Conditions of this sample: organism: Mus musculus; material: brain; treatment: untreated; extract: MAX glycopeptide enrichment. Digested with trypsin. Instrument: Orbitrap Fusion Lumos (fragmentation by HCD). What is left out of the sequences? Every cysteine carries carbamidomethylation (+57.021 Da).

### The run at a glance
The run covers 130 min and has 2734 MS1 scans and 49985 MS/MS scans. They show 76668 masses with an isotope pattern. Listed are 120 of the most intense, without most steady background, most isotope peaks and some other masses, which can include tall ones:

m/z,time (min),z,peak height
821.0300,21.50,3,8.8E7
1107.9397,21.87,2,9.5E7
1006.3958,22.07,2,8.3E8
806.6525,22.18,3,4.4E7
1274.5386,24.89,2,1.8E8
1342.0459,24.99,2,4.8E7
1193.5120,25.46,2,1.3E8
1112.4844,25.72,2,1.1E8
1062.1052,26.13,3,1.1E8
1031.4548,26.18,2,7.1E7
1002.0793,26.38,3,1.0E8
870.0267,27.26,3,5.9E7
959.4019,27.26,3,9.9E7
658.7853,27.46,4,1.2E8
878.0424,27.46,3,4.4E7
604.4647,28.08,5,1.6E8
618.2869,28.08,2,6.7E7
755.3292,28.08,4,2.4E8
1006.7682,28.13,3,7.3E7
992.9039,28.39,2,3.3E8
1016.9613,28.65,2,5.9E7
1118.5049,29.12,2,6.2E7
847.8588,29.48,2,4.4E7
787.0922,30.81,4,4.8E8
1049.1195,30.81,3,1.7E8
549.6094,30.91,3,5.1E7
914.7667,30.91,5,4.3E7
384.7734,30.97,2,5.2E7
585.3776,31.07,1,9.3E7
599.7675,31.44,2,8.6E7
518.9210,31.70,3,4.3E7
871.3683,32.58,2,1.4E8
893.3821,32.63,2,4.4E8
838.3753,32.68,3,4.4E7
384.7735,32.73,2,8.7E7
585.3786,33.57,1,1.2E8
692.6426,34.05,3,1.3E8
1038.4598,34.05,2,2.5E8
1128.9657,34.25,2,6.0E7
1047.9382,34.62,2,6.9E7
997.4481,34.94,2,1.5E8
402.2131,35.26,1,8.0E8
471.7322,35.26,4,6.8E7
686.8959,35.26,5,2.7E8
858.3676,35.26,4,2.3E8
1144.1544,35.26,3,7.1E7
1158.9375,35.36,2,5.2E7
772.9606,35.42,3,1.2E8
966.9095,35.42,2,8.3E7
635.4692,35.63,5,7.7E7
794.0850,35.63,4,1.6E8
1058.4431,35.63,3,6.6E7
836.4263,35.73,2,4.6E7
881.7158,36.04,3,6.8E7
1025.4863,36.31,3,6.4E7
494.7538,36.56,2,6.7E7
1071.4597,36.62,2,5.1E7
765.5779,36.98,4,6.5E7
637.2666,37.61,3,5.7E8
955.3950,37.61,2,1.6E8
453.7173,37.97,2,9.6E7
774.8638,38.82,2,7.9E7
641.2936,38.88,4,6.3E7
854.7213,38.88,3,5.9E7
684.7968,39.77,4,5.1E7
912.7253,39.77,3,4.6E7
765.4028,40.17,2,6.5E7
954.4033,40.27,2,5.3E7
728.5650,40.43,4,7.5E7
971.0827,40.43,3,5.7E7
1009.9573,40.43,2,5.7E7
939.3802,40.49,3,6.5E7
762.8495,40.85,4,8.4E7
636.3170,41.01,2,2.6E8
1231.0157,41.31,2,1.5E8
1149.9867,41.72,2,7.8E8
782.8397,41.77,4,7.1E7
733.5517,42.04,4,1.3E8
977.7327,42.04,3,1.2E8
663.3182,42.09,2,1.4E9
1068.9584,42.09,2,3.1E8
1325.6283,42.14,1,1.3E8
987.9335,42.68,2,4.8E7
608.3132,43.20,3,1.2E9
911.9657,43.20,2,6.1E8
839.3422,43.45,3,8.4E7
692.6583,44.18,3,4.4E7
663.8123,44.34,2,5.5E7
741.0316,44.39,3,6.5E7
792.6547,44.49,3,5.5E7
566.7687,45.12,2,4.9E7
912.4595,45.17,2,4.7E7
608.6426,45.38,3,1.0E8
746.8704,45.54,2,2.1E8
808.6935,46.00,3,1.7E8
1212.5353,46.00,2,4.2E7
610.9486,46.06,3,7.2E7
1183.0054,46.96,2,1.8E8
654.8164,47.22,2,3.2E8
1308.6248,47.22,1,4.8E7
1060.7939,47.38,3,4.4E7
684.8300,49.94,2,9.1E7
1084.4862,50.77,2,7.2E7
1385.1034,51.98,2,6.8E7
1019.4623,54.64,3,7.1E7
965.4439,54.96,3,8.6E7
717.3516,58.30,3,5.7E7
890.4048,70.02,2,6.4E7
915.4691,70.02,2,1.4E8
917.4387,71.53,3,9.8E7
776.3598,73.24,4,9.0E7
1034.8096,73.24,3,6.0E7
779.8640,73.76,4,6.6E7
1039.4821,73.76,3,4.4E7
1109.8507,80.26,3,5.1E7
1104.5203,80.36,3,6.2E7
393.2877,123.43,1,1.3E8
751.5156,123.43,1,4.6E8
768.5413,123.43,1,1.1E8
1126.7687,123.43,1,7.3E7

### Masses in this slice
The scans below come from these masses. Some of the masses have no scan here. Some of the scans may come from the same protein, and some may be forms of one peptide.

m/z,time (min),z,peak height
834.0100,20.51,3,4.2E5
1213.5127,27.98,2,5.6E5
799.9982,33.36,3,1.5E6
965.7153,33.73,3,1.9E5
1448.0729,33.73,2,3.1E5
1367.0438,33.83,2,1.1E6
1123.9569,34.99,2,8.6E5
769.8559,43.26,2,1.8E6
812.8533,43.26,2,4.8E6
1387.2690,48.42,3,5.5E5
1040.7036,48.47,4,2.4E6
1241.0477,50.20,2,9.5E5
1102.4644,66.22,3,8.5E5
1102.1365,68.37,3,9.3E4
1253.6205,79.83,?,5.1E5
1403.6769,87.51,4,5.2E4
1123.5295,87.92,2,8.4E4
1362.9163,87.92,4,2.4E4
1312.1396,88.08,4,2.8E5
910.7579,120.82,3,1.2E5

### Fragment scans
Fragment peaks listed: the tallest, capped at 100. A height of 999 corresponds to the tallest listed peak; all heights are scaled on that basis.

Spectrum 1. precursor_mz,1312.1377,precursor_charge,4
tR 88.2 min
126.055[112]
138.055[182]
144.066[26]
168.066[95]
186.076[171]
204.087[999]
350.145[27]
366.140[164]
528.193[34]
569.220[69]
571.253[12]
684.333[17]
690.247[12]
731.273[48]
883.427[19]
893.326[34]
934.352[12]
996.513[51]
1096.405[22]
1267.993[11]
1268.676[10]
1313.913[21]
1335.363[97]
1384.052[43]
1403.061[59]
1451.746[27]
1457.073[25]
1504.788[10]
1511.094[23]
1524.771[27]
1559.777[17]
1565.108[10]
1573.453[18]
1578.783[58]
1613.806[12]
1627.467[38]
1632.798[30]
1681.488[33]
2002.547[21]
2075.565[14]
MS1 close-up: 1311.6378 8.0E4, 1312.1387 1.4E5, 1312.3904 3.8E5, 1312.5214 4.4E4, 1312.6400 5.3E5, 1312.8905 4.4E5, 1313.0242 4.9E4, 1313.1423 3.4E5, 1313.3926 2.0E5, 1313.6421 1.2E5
Best hit: unidentified

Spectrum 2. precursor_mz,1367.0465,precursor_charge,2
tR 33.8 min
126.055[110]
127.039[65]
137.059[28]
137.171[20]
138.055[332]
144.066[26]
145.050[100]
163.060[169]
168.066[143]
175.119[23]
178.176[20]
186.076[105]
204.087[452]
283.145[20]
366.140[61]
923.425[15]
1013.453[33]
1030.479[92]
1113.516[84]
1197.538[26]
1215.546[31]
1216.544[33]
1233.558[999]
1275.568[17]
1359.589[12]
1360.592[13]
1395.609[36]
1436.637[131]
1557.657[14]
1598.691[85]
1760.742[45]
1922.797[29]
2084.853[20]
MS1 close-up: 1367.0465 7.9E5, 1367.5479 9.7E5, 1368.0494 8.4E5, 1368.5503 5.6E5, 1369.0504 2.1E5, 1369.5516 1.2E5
Best hit: no confident match

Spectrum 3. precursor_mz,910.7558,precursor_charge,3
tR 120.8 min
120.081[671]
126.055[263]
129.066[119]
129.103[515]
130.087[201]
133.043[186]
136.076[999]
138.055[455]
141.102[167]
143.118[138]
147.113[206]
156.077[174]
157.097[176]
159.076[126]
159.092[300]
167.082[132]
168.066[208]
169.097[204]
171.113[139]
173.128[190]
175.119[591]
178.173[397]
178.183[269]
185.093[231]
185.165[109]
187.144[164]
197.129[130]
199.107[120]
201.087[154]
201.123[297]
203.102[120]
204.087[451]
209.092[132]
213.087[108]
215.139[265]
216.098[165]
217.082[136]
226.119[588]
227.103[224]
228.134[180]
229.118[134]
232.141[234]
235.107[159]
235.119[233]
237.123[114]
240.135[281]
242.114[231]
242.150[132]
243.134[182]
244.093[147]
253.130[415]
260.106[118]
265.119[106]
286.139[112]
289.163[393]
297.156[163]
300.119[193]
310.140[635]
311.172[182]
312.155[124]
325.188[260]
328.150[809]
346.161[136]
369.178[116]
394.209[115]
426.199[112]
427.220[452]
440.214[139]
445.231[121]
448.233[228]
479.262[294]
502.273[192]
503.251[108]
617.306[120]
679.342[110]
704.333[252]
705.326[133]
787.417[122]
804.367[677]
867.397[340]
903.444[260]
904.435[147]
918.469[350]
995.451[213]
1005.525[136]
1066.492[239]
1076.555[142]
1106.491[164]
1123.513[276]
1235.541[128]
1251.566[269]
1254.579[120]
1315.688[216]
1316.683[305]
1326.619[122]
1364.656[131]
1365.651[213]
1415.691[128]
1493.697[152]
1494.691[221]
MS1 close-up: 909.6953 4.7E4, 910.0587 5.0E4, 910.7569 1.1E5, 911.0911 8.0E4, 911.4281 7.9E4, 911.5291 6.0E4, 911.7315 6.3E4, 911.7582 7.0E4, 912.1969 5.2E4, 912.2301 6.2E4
Best hit: (+42.01)-TTTVATDYDNIEIQQQYSDVNNR
Estimated probability: 99%
Protein: Spectrin beta chain, non-erythrocytic 1 (Sptbn1, Q62261)
Peak identities:
| m/z | ion |
|---|---|
| 136.076 | Y immonium |
| 328.150 | b3-H2O |
| 175.119 | y1 |
| 427.220 | b4-H2O |
| 289.163 | y2 |
| 867.397 | y7 |
| 1123.513 | y9 |
| 1251.566 | y10 |
| 704.333 | y6 |
| 227.103 | b2-H2O |
| 1494.691 | y12+i |
| 995.451 | y8 |
| 1365.651 | y11+i |
| 502.273 | y4 |
| 1106.491 | y9-NH3 |
| 1493.697 | y12 |
| 346.161 | b3 |
| 1364.656 | y11 |
| 445.231 | b4 |
| 617.306 | b6 |

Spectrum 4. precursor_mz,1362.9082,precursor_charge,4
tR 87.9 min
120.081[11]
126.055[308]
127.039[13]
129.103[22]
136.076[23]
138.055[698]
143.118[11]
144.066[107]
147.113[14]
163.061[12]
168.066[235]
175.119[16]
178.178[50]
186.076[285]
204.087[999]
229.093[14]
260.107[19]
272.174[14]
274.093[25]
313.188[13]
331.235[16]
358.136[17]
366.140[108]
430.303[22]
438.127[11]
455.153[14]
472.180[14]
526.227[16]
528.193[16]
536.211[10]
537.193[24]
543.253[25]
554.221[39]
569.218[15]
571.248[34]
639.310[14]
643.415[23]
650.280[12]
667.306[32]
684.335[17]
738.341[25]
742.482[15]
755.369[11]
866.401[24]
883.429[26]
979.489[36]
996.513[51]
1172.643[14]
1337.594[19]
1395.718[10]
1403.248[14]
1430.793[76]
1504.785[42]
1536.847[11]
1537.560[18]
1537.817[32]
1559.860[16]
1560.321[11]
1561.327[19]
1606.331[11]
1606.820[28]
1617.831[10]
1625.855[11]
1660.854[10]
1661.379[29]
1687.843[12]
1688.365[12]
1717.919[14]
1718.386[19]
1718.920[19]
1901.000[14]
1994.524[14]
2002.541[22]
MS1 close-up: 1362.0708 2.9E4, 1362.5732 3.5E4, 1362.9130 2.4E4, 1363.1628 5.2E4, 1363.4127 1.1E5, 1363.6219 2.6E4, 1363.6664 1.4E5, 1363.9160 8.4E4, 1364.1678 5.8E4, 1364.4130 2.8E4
Best hit: NNEGGVIAQLPSDVTSFNQTGLKPGEEYIVNVVALK plus an N-glycan near 1648 Da; its composition is open
Estimated probability: 90%
Protein: Tenascin-R (Tnr, Q8BYI9)
Peak identities:
| m/z | ion |
|---|---|
| 204.087 | oxonium HexNAc |
| 138.055 | oxonium HexNAc fragment |
| 186.076 | oxonium HexNAc-H2O |
| 168.066 | oxonium HexNAc-2H2O |
| 366.140 | oxonium HexHexNAc |
| 144.066 | oxonium HexNAc fragment |
| 1430.793 | y13 |
| 996.513 | b10 |
| 554.221 | b6-NH3 |
| 979.489 | b10-NH3 |
| 571.248 | b6 |
| 667.306 | b7-NH3 |
| 883.429 | b9 |
| 738.341 | b8-NH3 |
| 543.253 | a6 |
| 866.401 | b9-NH3 |
| 136.076 | Y immonium |
| 643.415 | y6 |
| 129.103 | y1-H2O |
| 2002.541 | Y1^2 |
| 430.303 | y4 |
| 684.335 | b7 |
| 358.136 | b3 |
| 528.193 | oxonium Hex2HexNAc |
| 331.235 | y3 |
| 742.482 | y7 |
| 1901.000 | Y0^2 |
| 455.153 | b5-NH3 |
| 229.093 | b2 |
| 472.180 | b5 |
| 1403.248 | y26^2 |
| 147.113 | y1 |
| 313.188 | internal IAQ |
| 120.081 | F immonium |
| 755.369 | b8 |

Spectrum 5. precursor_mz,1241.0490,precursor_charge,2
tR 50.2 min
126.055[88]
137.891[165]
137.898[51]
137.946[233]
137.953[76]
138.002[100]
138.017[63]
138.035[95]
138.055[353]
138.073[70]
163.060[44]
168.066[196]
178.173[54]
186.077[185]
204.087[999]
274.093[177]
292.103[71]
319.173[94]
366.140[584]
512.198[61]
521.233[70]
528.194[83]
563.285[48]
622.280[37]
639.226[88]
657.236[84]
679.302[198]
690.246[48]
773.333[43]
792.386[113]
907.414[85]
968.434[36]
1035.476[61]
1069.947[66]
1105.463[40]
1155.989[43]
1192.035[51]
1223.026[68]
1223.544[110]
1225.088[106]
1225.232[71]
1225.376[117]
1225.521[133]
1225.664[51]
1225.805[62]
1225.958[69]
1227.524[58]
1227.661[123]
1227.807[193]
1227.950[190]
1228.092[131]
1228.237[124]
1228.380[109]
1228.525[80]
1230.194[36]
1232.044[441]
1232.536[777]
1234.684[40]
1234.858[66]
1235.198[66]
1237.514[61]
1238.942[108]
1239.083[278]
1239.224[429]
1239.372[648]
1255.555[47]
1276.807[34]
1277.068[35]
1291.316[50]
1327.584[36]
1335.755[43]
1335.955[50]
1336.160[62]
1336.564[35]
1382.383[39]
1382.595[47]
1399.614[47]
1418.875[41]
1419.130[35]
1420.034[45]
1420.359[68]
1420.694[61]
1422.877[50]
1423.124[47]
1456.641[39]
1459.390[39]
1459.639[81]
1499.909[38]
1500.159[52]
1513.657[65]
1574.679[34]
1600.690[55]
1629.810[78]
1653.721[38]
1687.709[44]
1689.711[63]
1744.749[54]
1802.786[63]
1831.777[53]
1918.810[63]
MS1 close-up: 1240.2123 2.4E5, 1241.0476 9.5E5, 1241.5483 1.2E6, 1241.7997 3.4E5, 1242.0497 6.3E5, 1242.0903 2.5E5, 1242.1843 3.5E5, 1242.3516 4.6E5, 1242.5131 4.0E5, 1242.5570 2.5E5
Best hit: IGTAGYSSGSSGGGSGYQDLGTSDSGR
Estimated probability: 99%
Protein: Leucine zipper putative tumor suppressor 3 (Lzts3, A2AHG0)
Peak identities:
| m/z | ion |
|---|---|
| 1232.536 | p-NH3^2 |
| 1232.044 | p-H2O^2 |
| 679.302 | y7 |
| 792.386 | y8 |
| 319.173 | y3 |
| 907.414 | y9 |
| 521.233 | y5 |
| 1069.947 | y23^2 |
| 1513.657 | y16 |
| 1802.786 | b20 |
| 1689.711 | b19 |
| 1918.810 | y21 |
| 1035.476 | y10 |
| 1600.690 | y17 |
| 1744.749 | y19 |
| 1831.777 | y20 |
| 563.285 | b6 |
| 1399.614 | y14 |
| 1255.555 | y12 |
| 1382.595 | y14-NH3 |
| 1687.709 | y18 |
| 1155.989 | y25^2 |
| 1105.463 | y24^2 |
| 1456.641 | y15 |
| 622.280 | y6 |
| 968.434 | b11 |
| 1574.679 | b18 |

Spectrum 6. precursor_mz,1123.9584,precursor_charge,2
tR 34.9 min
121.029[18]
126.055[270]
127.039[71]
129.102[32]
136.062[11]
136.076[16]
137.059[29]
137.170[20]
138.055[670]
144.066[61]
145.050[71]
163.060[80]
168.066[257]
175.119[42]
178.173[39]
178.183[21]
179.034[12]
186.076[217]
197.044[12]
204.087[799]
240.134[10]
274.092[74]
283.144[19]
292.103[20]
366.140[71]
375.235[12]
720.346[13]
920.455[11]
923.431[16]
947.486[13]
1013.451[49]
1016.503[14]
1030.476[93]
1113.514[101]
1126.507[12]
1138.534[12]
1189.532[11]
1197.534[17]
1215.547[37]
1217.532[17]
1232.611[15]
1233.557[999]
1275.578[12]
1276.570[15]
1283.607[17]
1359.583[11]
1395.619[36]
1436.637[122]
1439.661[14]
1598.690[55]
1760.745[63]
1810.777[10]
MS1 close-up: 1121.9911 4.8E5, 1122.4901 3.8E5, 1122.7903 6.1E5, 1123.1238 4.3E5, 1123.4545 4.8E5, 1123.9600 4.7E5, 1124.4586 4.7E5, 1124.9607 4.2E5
Best hit: YFANCTVR plus an N-glycan near 1216 Da; its composition is open
Estimated probability: 90%
Protein: TM2 domain-containing protein 3 (Tm2d3, Q8BJ83)
Peak identities:
| m/z | ion |
|---|---|
| 1233.557 | Y1 |
| 204.087 | oxonium HexNAc |
| 138.055 | oxonium HexNAc fragment |
| 168.066 | oxonium HexNAc-2H2O |
| 186.076 | oxonium HexNAc-H2O |
| 1436.637 | Y2 |
| 1030.476 | Y0 |
| 366.140 | oxonium HexHexNAc |
| 1760.745 | Y4 |
| 144.066 | oxonium HexNAc fragment |
| 1598.690 | Y3 |
| 175.119 | y1 |
| 283.144 | a2 |
| 136.076 | Y immonium |
| 720.346 | y6 |
| 375.235 | y3 |

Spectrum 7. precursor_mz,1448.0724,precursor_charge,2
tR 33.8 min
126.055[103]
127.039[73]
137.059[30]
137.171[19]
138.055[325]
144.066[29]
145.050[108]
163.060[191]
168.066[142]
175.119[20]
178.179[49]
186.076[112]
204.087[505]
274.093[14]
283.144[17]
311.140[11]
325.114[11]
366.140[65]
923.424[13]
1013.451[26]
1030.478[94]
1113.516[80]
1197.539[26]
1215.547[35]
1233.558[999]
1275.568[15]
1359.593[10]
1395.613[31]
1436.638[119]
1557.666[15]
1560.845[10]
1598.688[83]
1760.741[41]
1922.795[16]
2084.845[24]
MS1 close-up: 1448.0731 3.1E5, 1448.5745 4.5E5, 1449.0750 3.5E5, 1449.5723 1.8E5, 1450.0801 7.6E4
Best hit: YFANCTVR with an N-glycan of about 1865 Da, composition not settled
Estimated probability: 90%
Protein: TM2 domain-containing protein 3 (Tm2d3, Q8BJ83)
Peak identities:
| m/z | ion |
|---|---|
| 1233.558 | Y1 |
| 204.087 | oxonium HexNAc |
| 138.055 | oxonium HexNAc fragment |
| 168.066 | oxonium HexNAc-2H2O |
| 1436.638 | Y2 |
| 186.076 | oxonium HexNAc-H2O |
| 1030.478 | Y0 |
| 1598.688 | Y3 |
| 366.140 | oxonium HexHexNAc |
| 1760.741 | Y4 |
| 144.066 | oxonium HexNAc fragment |
| 175.119 | y1 |
| 283.144 | a2 |
| 1922.795 | Y5 |
| 311.140 | b2 |

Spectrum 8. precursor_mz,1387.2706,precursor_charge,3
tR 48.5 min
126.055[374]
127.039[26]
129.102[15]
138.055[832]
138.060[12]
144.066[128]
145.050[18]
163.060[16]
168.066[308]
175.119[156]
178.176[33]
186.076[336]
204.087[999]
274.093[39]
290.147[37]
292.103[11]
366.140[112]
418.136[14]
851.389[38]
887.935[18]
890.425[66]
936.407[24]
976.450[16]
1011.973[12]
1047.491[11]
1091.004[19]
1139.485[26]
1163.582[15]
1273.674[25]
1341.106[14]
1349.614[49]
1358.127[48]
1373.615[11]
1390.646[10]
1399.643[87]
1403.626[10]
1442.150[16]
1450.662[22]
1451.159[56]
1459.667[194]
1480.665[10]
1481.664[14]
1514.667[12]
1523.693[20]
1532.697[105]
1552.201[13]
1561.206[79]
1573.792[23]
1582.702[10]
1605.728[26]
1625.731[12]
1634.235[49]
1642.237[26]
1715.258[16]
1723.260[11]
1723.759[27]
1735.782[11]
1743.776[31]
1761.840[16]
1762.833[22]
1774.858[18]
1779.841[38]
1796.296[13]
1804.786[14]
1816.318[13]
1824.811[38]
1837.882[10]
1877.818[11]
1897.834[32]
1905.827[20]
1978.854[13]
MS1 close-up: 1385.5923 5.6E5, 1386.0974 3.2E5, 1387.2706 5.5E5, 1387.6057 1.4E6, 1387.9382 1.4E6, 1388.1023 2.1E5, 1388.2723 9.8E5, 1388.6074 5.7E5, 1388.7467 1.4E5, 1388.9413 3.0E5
Best hit: IGSYNGTAGDSLSYHQGRPFSTEDR with an N-glycan of about 1445 Da, composition not settled
Estimated probability: 90%
Protein: Tenascin-R (Tnr, Q8BYI9)
Peak identities:
| m/z | ion |
|---|---|
| 204.087 | oxonium HexNAc |
| 138.055 | oxonium HexNAc fragment |
| 186.076 | oxonium HexNAc-H2O |
| 168.066 | oxonium HexNAc-2H2O |
| 1459.667 | Y1^2 |
| 175.119 | y1 |
| 144.066 | oxonium HexNAc fragment |
| 366.140 | oxonium HexHexNAc |
| 1532.697 | Y1+Fuc^2 |
| 1561.206 | Y2^2 |
| 890.425 | y15^2 |
| 1634.235 | Y2+Fuc^2 |
| 1358.127 | Y0^2 |
| 1779.841 | y15 |
| 851.389 | y7 |
| 290.147 | y2 |
| 1723.759 | Y4^2+i |
| 1642.237 | Y3^2 |
| 936.407 | b10 |
| 1762.833 | y15-NH3 |
| 1091.004 | y20^2 |
| 976.450 | y17^2 |
| 1761.840 | y15-H2O |
| 1011.973 | y18^2 |
| 1047.491 | y9-NH3 |
| 1723.260 | Y4^2 |

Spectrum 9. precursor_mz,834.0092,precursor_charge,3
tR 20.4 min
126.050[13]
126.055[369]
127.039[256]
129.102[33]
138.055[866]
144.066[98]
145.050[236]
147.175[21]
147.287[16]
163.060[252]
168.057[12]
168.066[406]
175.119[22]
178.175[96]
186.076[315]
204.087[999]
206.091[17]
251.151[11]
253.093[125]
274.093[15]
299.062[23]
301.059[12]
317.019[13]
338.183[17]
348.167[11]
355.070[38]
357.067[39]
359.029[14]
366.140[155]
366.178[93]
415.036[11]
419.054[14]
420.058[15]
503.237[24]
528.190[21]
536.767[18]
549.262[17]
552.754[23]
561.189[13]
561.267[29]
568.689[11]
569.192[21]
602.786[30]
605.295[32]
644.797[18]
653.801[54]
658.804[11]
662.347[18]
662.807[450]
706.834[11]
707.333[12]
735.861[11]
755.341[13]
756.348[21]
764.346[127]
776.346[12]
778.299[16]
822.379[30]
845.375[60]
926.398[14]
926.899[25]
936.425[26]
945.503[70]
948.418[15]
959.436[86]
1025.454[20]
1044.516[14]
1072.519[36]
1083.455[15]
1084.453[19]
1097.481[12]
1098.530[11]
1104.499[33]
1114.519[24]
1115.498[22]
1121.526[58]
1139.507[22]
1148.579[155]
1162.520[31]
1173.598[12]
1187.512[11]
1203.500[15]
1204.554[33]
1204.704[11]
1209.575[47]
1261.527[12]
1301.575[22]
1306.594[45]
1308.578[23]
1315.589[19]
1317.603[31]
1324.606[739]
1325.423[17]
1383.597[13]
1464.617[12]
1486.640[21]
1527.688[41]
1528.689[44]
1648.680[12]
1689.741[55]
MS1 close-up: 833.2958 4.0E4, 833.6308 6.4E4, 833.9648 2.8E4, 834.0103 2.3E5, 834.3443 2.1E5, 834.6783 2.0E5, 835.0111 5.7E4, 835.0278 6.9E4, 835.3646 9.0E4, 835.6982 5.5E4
Best hit: DHIHCLGN(+1378.48)R
Estimated probability: 90%
Protein: TM2 domain-containing protein 3 (Tm2d3, Q8BJ83)
Peak identities:
| m/z | ion |
|---|---|
| 204.087 | oxonium HexNAc |
| 138.055 | oxonium HexNAc fragment |
| 1324.606 | Y1 |
| 662.807 | Y1^2 |
| 168.066 | oxonium HexNAc-2H2O |
| 186.076 | oxonium HexNAc-H2O |
| 366.140 | oxonium HexHexNAc |
| 764.346 | Y2^2 |
| 253.093 | b2 |
| 144.066 | oxonium HexNAc fragment |
| 366.178 | b3 |
| 845.375 | Y3^2 |
| 1121.526 | Y0 |
| 1689.741 | Y3 |
| 1528.689 | Y2+i |
| 1527.688 | Y2 |
| 561.267 | Y0^2 |
| 926.899 | Y4^2+i |
| 503.237 | b4 |
| 175.119 | y1 |
| 528.190 | oxonium Hex2HexNAc |
| 338.183 | a3 |
| 926.398 | Y4^2 |
| 776.346 | b6 |
| 348.167 | b3-H2O |
| 251.151 | internal HI |

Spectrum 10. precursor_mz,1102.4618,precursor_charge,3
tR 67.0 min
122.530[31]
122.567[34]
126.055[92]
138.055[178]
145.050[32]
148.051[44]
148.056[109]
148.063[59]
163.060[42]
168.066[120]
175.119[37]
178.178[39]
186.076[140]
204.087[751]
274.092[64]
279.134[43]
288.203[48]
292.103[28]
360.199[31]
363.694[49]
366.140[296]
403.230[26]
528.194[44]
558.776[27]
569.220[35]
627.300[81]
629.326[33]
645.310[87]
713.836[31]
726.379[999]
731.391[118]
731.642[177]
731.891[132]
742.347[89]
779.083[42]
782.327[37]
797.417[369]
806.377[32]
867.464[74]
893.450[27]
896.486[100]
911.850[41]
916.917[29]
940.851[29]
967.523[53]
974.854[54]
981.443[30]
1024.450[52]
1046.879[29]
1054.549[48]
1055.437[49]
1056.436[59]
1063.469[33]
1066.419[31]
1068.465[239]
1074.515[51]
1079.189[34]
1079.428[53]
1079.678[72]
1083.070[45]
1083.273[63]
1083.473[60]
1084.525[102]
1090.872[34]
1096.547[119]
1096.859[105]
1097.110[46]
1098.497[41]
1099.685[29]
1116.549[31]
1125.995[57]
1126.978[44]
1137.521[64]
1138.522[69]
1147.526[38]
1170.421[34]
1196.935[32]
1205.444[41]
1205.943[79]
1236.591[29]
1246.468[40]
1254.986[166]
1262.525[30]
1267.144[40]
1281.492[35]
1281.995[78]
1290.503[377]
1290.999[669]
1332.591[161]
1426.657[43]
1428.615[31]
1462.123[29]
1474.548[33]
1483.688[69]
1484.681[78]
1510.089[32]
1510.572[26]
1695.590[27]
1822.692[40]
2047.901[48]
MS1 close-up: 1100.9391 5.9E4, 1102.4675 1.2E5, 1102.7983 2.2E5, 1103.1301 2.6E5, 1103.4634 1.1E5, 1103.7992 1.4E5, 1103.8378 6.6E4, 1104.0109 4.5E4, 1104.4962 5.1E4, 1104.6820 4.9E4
Best hit: GHCQEGLCICEEGYQ(+0.98)GPDCSAVAPPEDLR
Estimated probability: 55%
Other candidates: none of these (prob. 45%)
Protein: Tenascin-R (Tnr, Q8BYI9), if the peptide is right
Peak identities:
| m/z | ion |
|---|---|
| 726.379 | y6 |
| 1290.999 | b23^2+i |
| 1290.503 | b23^2 |
| 797.417 | y7 |
| 1254.986 | b22^2 |
| 896.486 | y8 |
| 742.347 | y14^2 |
| 1205.943 | b21^2+i |
| 1484.681 | y14+i |
| 1281.995 | b23-NH3^2 |
| 1483.688 | y14 |
| 1056.436 | b9+i |
| 967.523 | y9 |
| 363.694 | y6^2 |
| 1055.437 | b9 |
| 288.203 | y2 |
| 1054.549 | y10 |
| 1426.657 | y13 |
| 911.850 | b15^2 |
| 1205.444 | b21^2 |
| 1822.692 | b15 |
| 1246.468 | b22-NH3^2 |
| 782.327 | b7 |
| 175.119 | y1 |
| 1281.492 | b23-H2O^2 |
| 629.326 | y5 |
| 1196.935 | b21-NH3^2 |
| 713.836 | y13^2 |
| 1262.525 | y22^2 |
| 916.917 | y17^2 |
| 403.230 | y3 |

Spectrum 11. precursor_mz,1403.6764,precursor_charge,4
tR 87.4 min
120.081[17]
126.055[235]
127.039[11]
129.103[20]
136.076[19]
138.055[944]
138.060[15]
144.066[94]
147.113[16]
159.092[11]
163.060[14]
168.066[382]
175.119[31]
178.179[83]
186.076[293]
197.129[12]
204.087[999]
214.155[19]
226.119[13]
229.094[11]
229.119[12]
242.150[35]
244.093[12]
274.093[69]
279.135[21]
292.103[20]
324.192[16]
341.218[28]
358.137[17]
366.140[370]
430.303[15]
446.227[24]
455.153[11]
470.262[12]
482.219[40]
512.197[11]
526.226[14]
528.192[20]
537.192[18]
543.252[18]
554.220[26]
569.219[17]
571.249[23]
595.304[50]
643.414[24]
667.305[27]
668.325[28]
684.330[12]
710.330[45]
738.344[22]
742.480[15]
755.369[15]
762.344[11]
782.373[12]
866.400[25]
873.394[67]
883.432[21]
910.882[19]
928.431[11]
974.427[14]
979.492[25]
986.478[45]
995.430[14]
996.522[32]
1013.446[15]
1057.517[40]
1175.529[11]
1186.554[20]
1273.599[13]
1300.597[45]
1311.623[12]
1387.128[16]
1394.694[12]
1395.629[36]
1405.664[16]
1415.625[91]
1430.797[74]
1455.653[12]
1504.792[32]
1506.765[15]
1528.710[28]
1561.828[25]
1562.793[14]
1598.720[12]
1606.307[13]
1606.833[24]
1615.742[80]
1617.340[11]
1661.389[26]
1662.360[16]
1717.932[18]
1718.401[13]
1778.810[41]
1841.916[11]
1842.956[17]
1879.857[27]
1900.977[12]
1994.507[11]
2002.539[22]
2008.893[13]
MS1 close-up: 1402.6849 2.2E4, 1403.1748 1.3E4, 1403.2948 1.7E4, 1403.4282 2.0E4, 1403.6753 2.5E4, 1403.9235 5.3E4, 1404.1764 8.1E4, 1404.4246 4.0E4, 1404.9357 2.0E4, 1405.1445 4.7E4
Best hit: NNEGGVIAQLPSDVTSFNQTGLKPGEEYIVNVVALK, glycosylated (about 1810 Da of glycan, composition uncertain), taking the precursor as the M+1 isotope peak
Estimated probability: 90%
Protein: Tenascin-R (Tnr, Q8BYI9)
Peak identities:
| m/z | ion |
|---|---|
| 204.087 | oxonium HexNAc |
| 138.055 | oxonium HexNAc fragment |
| 168.066 | oxonium HexNAc-2H2O |
| 366.140 | oxonium HexHexNAc |
| 186.076 | oxonium HexNAc-H2O |
| 144.066 | oxonium HexNAc fragment |
| 1430.797 | y13 |
| 242.150 | internal QL |
| 996.522 | b10 |
| 341.218 | internal GVIA |
| 667.305 | b7-NH3 |
| 554.220 | b6-NH3 |
| 979.492 | b10-NH3 |
| 866.400 | b9-NH3 |
| 643.414 | y6 |
| 571.249 | b6 |
| 2002.539 | Y1^2 |
| 738.344 | b8-NH3 |
| 883.432 | b9 |
| 528.192 | oxonium Hex2HexNAc |
| 129.103 | y1-H2O |
| 214.155 | internal QL-CO |
| 136.076 | Y immonium |
| 543.252 | a6 |
| 358.137 | b3 |
| 120.081 | F immonium |
| 147.113 | y1 |
| 755.369 | b8 |
| 742.480 | y7 |
| 430.303 | y4 |
| 244.093 | internal NE |
| 1900.977 | Y0^2 |
| 1394.694 | b14 |
| 684.330 | b7 |
| 512.197 | oxonium HexHexNAcFuc |
| 455.153 | b5-NH3 |
| 229.094 | b2 |

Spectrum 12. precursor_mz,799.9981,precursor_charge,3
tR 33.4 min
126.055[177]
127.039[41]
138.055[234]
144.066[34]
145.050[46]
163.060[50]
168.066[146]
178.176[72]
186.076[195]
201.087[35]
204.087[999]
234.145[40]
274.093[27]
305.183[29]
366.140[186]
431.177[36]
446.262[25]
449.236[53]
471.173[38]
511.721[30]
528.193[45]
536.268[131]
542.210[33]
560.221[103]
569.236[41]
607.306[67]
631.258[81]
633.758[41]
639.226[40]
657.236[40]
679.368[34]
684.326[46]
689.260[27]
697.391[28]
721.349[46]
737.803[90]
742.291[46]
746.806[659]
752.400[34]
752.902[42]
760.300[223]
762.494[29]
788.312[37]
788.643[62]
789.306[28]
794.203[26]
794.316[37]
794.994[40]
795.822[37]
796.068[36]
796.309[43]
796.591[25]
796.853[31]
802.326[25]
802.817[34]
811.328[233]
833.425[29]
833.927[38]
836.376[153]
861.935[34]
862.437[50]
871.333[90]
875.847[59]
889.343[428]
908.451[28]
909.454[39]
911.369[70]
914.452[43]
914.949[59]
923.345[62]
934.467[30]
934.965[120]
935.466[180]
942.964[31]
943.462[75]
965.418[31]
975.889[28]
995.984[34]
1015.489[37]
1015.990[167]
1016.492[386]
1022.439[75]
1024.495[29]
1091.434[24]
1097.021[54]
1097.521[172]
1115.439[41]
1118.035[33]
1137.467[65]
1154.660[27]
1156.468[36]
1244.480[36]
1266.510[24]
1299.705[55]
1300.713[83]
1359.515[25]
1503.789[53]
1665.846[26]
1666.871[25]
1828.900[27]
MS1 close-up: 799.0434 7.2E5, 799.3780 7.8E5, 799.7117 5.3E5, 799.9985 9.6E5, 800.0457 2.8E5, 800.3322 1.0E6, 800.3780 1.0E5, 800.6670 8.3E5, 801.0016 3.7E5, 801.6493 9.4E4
Best hit: no confident match

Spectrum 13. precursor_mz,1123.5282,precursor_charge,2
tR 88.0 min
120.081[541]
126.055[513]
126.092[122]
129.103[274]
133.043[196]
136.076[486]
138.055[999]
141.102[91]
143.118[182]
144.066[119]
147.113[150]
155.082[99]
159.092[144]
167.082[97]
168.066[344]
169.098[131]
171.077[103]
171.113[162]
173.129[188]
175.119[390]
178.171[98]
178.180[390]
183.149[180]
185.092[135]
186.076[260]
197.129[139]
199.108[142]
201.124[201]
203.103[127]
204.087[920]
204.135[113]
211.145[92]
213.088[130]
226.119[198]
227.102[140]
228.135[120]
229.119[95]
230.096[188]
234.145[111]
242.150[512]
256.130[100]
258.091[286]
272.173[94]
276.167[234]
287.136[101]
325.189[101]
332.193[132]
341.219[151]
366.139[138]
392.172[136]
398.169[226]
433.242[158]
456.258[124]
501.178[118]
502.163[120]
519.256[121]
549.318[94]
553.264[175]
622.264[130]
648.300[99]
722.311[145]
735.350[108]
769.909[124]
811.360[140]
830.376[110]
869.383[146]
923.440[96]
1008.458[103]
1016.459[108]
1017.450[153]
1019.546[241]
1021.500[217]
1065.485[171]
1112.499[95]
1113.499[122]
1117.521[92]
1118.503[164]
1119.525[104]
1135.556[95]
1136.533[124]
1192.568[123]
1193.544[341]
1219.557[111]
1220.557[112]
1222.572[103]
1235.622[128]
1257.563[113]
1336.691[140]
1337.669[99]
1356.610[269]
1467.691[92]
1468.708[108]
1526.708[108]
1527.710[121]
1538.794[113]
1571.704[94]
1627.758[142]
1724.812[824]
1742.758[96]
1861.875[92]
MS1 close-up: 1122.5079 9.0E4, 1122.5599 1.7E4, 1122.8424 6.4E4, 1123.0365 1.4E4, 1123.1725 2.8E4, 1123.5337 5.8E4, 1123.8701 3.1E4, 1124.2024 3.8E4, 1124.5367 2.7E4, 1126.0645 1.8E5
Best hit: LQVYCDMTTDGGGWIVFQR
Estimated probability: 99%
Protein: Tenascin-R (Tnr, Q8BYI9)
Peak identities:
| m/z | ion |
|---|---|
| 120.081 | F immonium |
| 242.150 | b2 |
| 136.076 | Y immonium |
| 175.119 | y1 |
| 1019.546 | y9 |
| 133.043 | C(cam) immonium |
| 341.219 | b3 |
| 159.092 | W immonium |
| 1235.622 | y11 |
| 1742.758 | y15 |
| 549.318 | y4 |

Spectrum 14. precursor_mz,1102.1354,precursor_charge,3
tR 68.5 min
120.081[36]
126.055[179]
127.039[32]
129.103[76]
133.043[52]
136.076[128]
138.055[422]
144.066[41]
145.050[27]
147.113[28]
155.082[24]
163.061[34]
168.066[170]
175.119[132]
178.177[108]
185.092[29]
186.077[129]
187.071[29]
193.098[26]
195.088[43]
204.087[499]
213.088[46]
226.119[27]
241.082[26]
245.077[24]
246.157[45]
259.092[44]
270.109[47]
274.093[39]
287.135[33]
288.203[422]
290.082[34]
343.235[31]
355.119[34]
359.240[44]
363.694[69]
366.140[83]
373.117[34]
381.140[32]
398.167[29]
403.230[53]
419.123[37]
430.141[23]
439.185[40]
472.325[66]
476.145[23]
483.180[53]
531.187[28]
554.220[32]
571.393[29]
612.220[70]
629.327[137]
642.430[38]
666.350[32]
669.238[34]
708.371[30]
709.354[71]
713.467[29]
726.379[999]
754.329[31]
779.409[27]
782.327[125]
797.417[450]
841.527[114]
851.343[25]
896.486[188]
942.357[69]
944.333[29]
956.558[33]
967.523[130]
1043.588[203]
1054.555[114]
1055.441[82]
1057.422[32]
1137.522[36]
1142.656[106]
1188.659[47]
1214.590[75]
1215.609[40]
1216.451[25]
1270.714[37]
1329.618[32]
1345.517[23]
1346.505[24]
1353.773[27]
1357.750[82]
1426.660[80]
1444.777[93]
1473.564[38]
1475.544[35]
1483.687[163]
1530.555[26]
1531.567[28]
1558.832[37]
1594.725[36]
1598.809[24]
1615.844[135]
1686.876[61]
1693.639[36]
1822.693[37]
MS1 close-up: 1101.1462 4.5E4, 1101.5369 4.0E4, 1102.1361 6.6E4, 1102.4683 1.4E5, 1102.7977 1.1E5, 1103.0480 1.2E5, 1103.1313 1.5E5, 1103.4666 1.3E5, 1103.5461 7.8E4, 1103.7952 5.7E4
Best hit: GHCQEGLCICEEGYQGPDCSAVAPPEDLR
Estimated probability: 99%
Protein: Tenascin-R (Tnr, Q8BYI9)
Peak identities:
| m/z | ion |
|---|---|
| 726.379 | y6 |
| 797.417 | y7 |
| 288.203 | y2 |
| 896.486 | y8 |
| 1483.687 | y14 |
| 629.327 | y5 |
| 175.119 | y1 |
| 967.523 | y9 |
| 136.076 | Y immonium |
| 782.327 | b7 |
| 1054.555 | y10 |
| 1055.441 | b9 |
| 1426.660 | y13 |
| 1214.590 | y11 |
| 709.354 | y6-NH3 |
| 612.220 | b5 |
| 363.694 | y6^2 |
| 942.357 | b8 |
| 403.230 | y3 |
| 483.180 | b4 |
| 133.043 | C(cam) immonium |
| 270.109 | internal GPD |
| 213.088 | internal PD |
| 259.092 | internal EE |
| 195.088 | b2 |
| 439.185 | internal PPED |
| 1473.564 | b12 |
| 419.123 | internal CEE |
| 1594.725 | y15-NH3 |
| 1693.639 | b14 |
| 373.117 | internal PDC |
| 355.119 | b3 |
| 290.082 | internal CE |
| 669.238 | b6 |
| 1329.618 | y12 |
| 754.329 | a7 |
| 708.371 | y6-H2O |
| 185.092 | internal PD-CO |
| 398.167 | internal QGPD |
| 187.071 | internal EG |
| 531.187 | internal PDCSA |
| 779.409 | y7-H2O |
| 241.082 | internal EE-H2O |
| 245.077 | internal ED |
| 155.082 | internal GP |
| 430.141 | internal GPDC |
| 476.145 | internal CEEG |

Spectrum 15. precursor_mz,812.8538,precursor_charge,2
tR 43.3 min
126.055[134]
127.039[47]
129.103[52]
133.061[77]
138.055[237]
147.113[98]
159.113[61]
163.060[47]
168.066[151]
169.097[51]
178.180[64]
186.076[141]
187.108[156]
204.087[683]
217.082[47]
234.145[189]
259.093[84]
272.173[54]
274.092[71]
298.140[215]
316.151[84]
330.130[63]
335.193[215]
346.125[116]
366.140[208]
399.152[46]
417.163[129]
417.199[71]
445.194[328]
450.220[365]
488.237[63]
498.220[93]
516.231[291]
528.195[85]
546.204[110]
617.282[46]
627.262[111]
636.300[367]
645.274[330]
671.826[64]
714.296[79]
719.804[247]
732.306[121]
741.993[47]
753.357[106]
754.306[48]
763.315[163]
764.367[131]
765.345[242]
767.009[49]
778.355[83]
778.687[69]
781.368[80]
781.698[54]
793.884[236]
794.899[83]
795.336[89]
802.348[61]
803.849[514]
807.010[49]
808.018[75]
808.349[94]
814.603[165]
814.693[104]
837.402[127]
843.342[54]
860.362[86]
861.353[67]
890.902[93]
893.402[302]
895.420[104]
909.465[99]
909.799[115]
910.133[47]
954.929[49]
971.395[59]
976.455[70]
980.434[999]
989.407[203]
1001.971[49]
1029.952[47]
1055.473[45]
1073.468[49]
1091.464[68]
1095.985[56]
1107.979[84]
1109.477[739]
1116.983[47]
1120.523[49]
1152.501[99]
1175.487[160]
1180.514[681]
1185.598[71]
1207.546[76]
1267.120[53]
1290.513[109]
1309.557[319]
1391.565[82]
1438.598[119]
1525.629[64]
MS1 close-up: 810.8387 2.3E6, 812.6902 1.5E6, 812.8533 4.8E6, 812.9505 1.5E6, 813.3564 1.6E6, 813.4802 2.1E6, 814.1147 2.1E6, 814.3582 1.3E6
Best hit: VSEEAESQQ(+0.98)WDTSK
Estimated probability: 75%
Other candidates: VSEEAESQ(+0.98)QWDTSK (prob. 20%)
Protein: Spectrin beta chain, non-erythrocytic 1 (Sptbn1, Q62261)
Peak identities, taking the likeliest candidate:
| m/z | ion |
|---|---|
| 980.434 | y8 |
| 1109.477 | y9 |
| 1180.514 | y10 |
| 803.849 | p-H2O^2 |
| 636.300 | y5 |
| 450.220 | y4 |
| 645.274 | b6 |
| 445.194 | b4 |
| 1309.557 | y11 |
| 893.402 | y7 |
| 516.231 | b5 |
| 719.804 | y12^2 |
| 765.345 | y6 |
| 298.140 | b3-H2O |
| 335.193 | y3 |
| 989.407 | b9 |
| 234.145 | y2 |
| 763.315 | y13^2 |
| 1175.487 | b10 |
| 187.108 | b2 |
| 417.163 | internal SEEA |
| 732.306 | b7 |
| 1438.598 | y12 |
| 346.125 | internal SEE |
| 627.262 | b6-H2O |
| 1290.513 | b11 |
| 147.113 | y1 |
| 498.220 | b5-H2O |
| 860.362 | b8 |
| 259.093 | internal EE |
| 316.151 | b3 |
| 1391.565 | b12 |
| 714.296 | b7-H2O |
| 417.199 | a4 |
| 1091.464 | y9-H2O |
| 1525.629 | y13 |
| 488.237 | a5 |
| 330.130 | internal EEA |
| 159.113 | a2 |
| 971.395 | b9-H2O |
| 843.342 | b8-NH3 |
| 129.103 | y1-H2O |
| 169.097 | b2-H2O |
| 217.082 | internal SE |
| 617.282 | a6 |

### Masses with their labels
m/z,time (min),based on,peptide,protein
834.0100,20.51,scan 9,DHIHCLGN(+1378.48)R,Tm2d3
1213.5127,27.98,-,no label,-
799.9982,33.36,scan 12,no label,-
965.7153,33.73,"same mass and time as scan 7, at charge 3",YFANCTVR plus an N-glycan near 1865 Da; its composition is open,Tm2d3
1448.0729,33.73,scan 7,YFANCTVR carrying about 1865 Da of N-glycan of unsettled composition,Tm2d3
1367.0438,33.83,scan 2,no label,-
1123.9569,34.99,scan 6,"YFANCTVR with an N-glycan of about 1216 Da, composition not settled",Tm2d3
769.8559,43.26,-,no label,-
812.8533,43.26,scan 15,VSEEAESQQ(+0.98)WDTSK (site uncertain),Sptbn1
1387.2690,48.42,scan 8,"IGSYNGTAGDSLSYHQGRPFSTEDR, glycosylated (about 1445 Da of glycan, composition uncertain)",Tnr
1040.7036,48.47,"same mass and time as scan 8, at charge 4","IGSYNGTAGDSLSYHQGRPFSTEDR with an N-glycan of about 1445 Da, composition not settled",Tnr
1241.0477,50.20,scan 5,IGTAGYSSGSSGGGSGYQDLGTSDSGR,Lzts3
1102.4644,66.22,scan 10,GHCQEGLCICEEGYQ(+0.98)GPDCSAVAPPEDLR (uncertain),"Tnr, if the peptide is right"
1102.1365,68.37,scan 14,GHCQEGLCICEEGYQGPDCSAVAPPEDLR,Tnr
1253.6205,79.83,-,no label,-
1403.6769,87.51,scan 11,"NNEGGVIAQLPSDVTSFNQTGLKPGEEYIVNVVALK, glycosylated (about 1810 Da of glycan, composition uncertain), taking the precursor as the M+1 isotope peak",Tnr
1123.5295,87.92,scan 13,LQVYCDMTTDGGGWIVFQR,Tnr
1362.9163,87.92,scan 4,"NNEGGVIAQLPSDVTSFNQTGLKPGEEYIVNVVALK with an N-glycan of about 1648 Da, composition not settled",Tnr
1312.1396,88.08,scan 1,no label,-
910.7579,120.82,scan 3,(+42.01)-TTTVATDYDNIEIQQQYSDVNNR,Sptbn1

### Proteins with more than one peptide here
- Scans 3 and 15: 2 peptides of Spectrin beta chain, non-erythrocytic 1 (Sptbn1, Q62261). These scans cover residues 2-24 and 2109-2122 of its 2363 residues.
- Scans 4, 8, 11, 13 and 14: 4 peptides of Tenascin-R (Tnr, Q8BYI9). These scans cover residues 305-333, 453-488, 1164-1182 and 1257-1281 of its 1358 residues. Scan 10 may belong here too.
- Scans 6, 7 and 9: 2 peptides of TM2 domain-containing protein 3 (Tm2d3, Q8BJ83). These scans cover residues 168-184 of its 261 residues.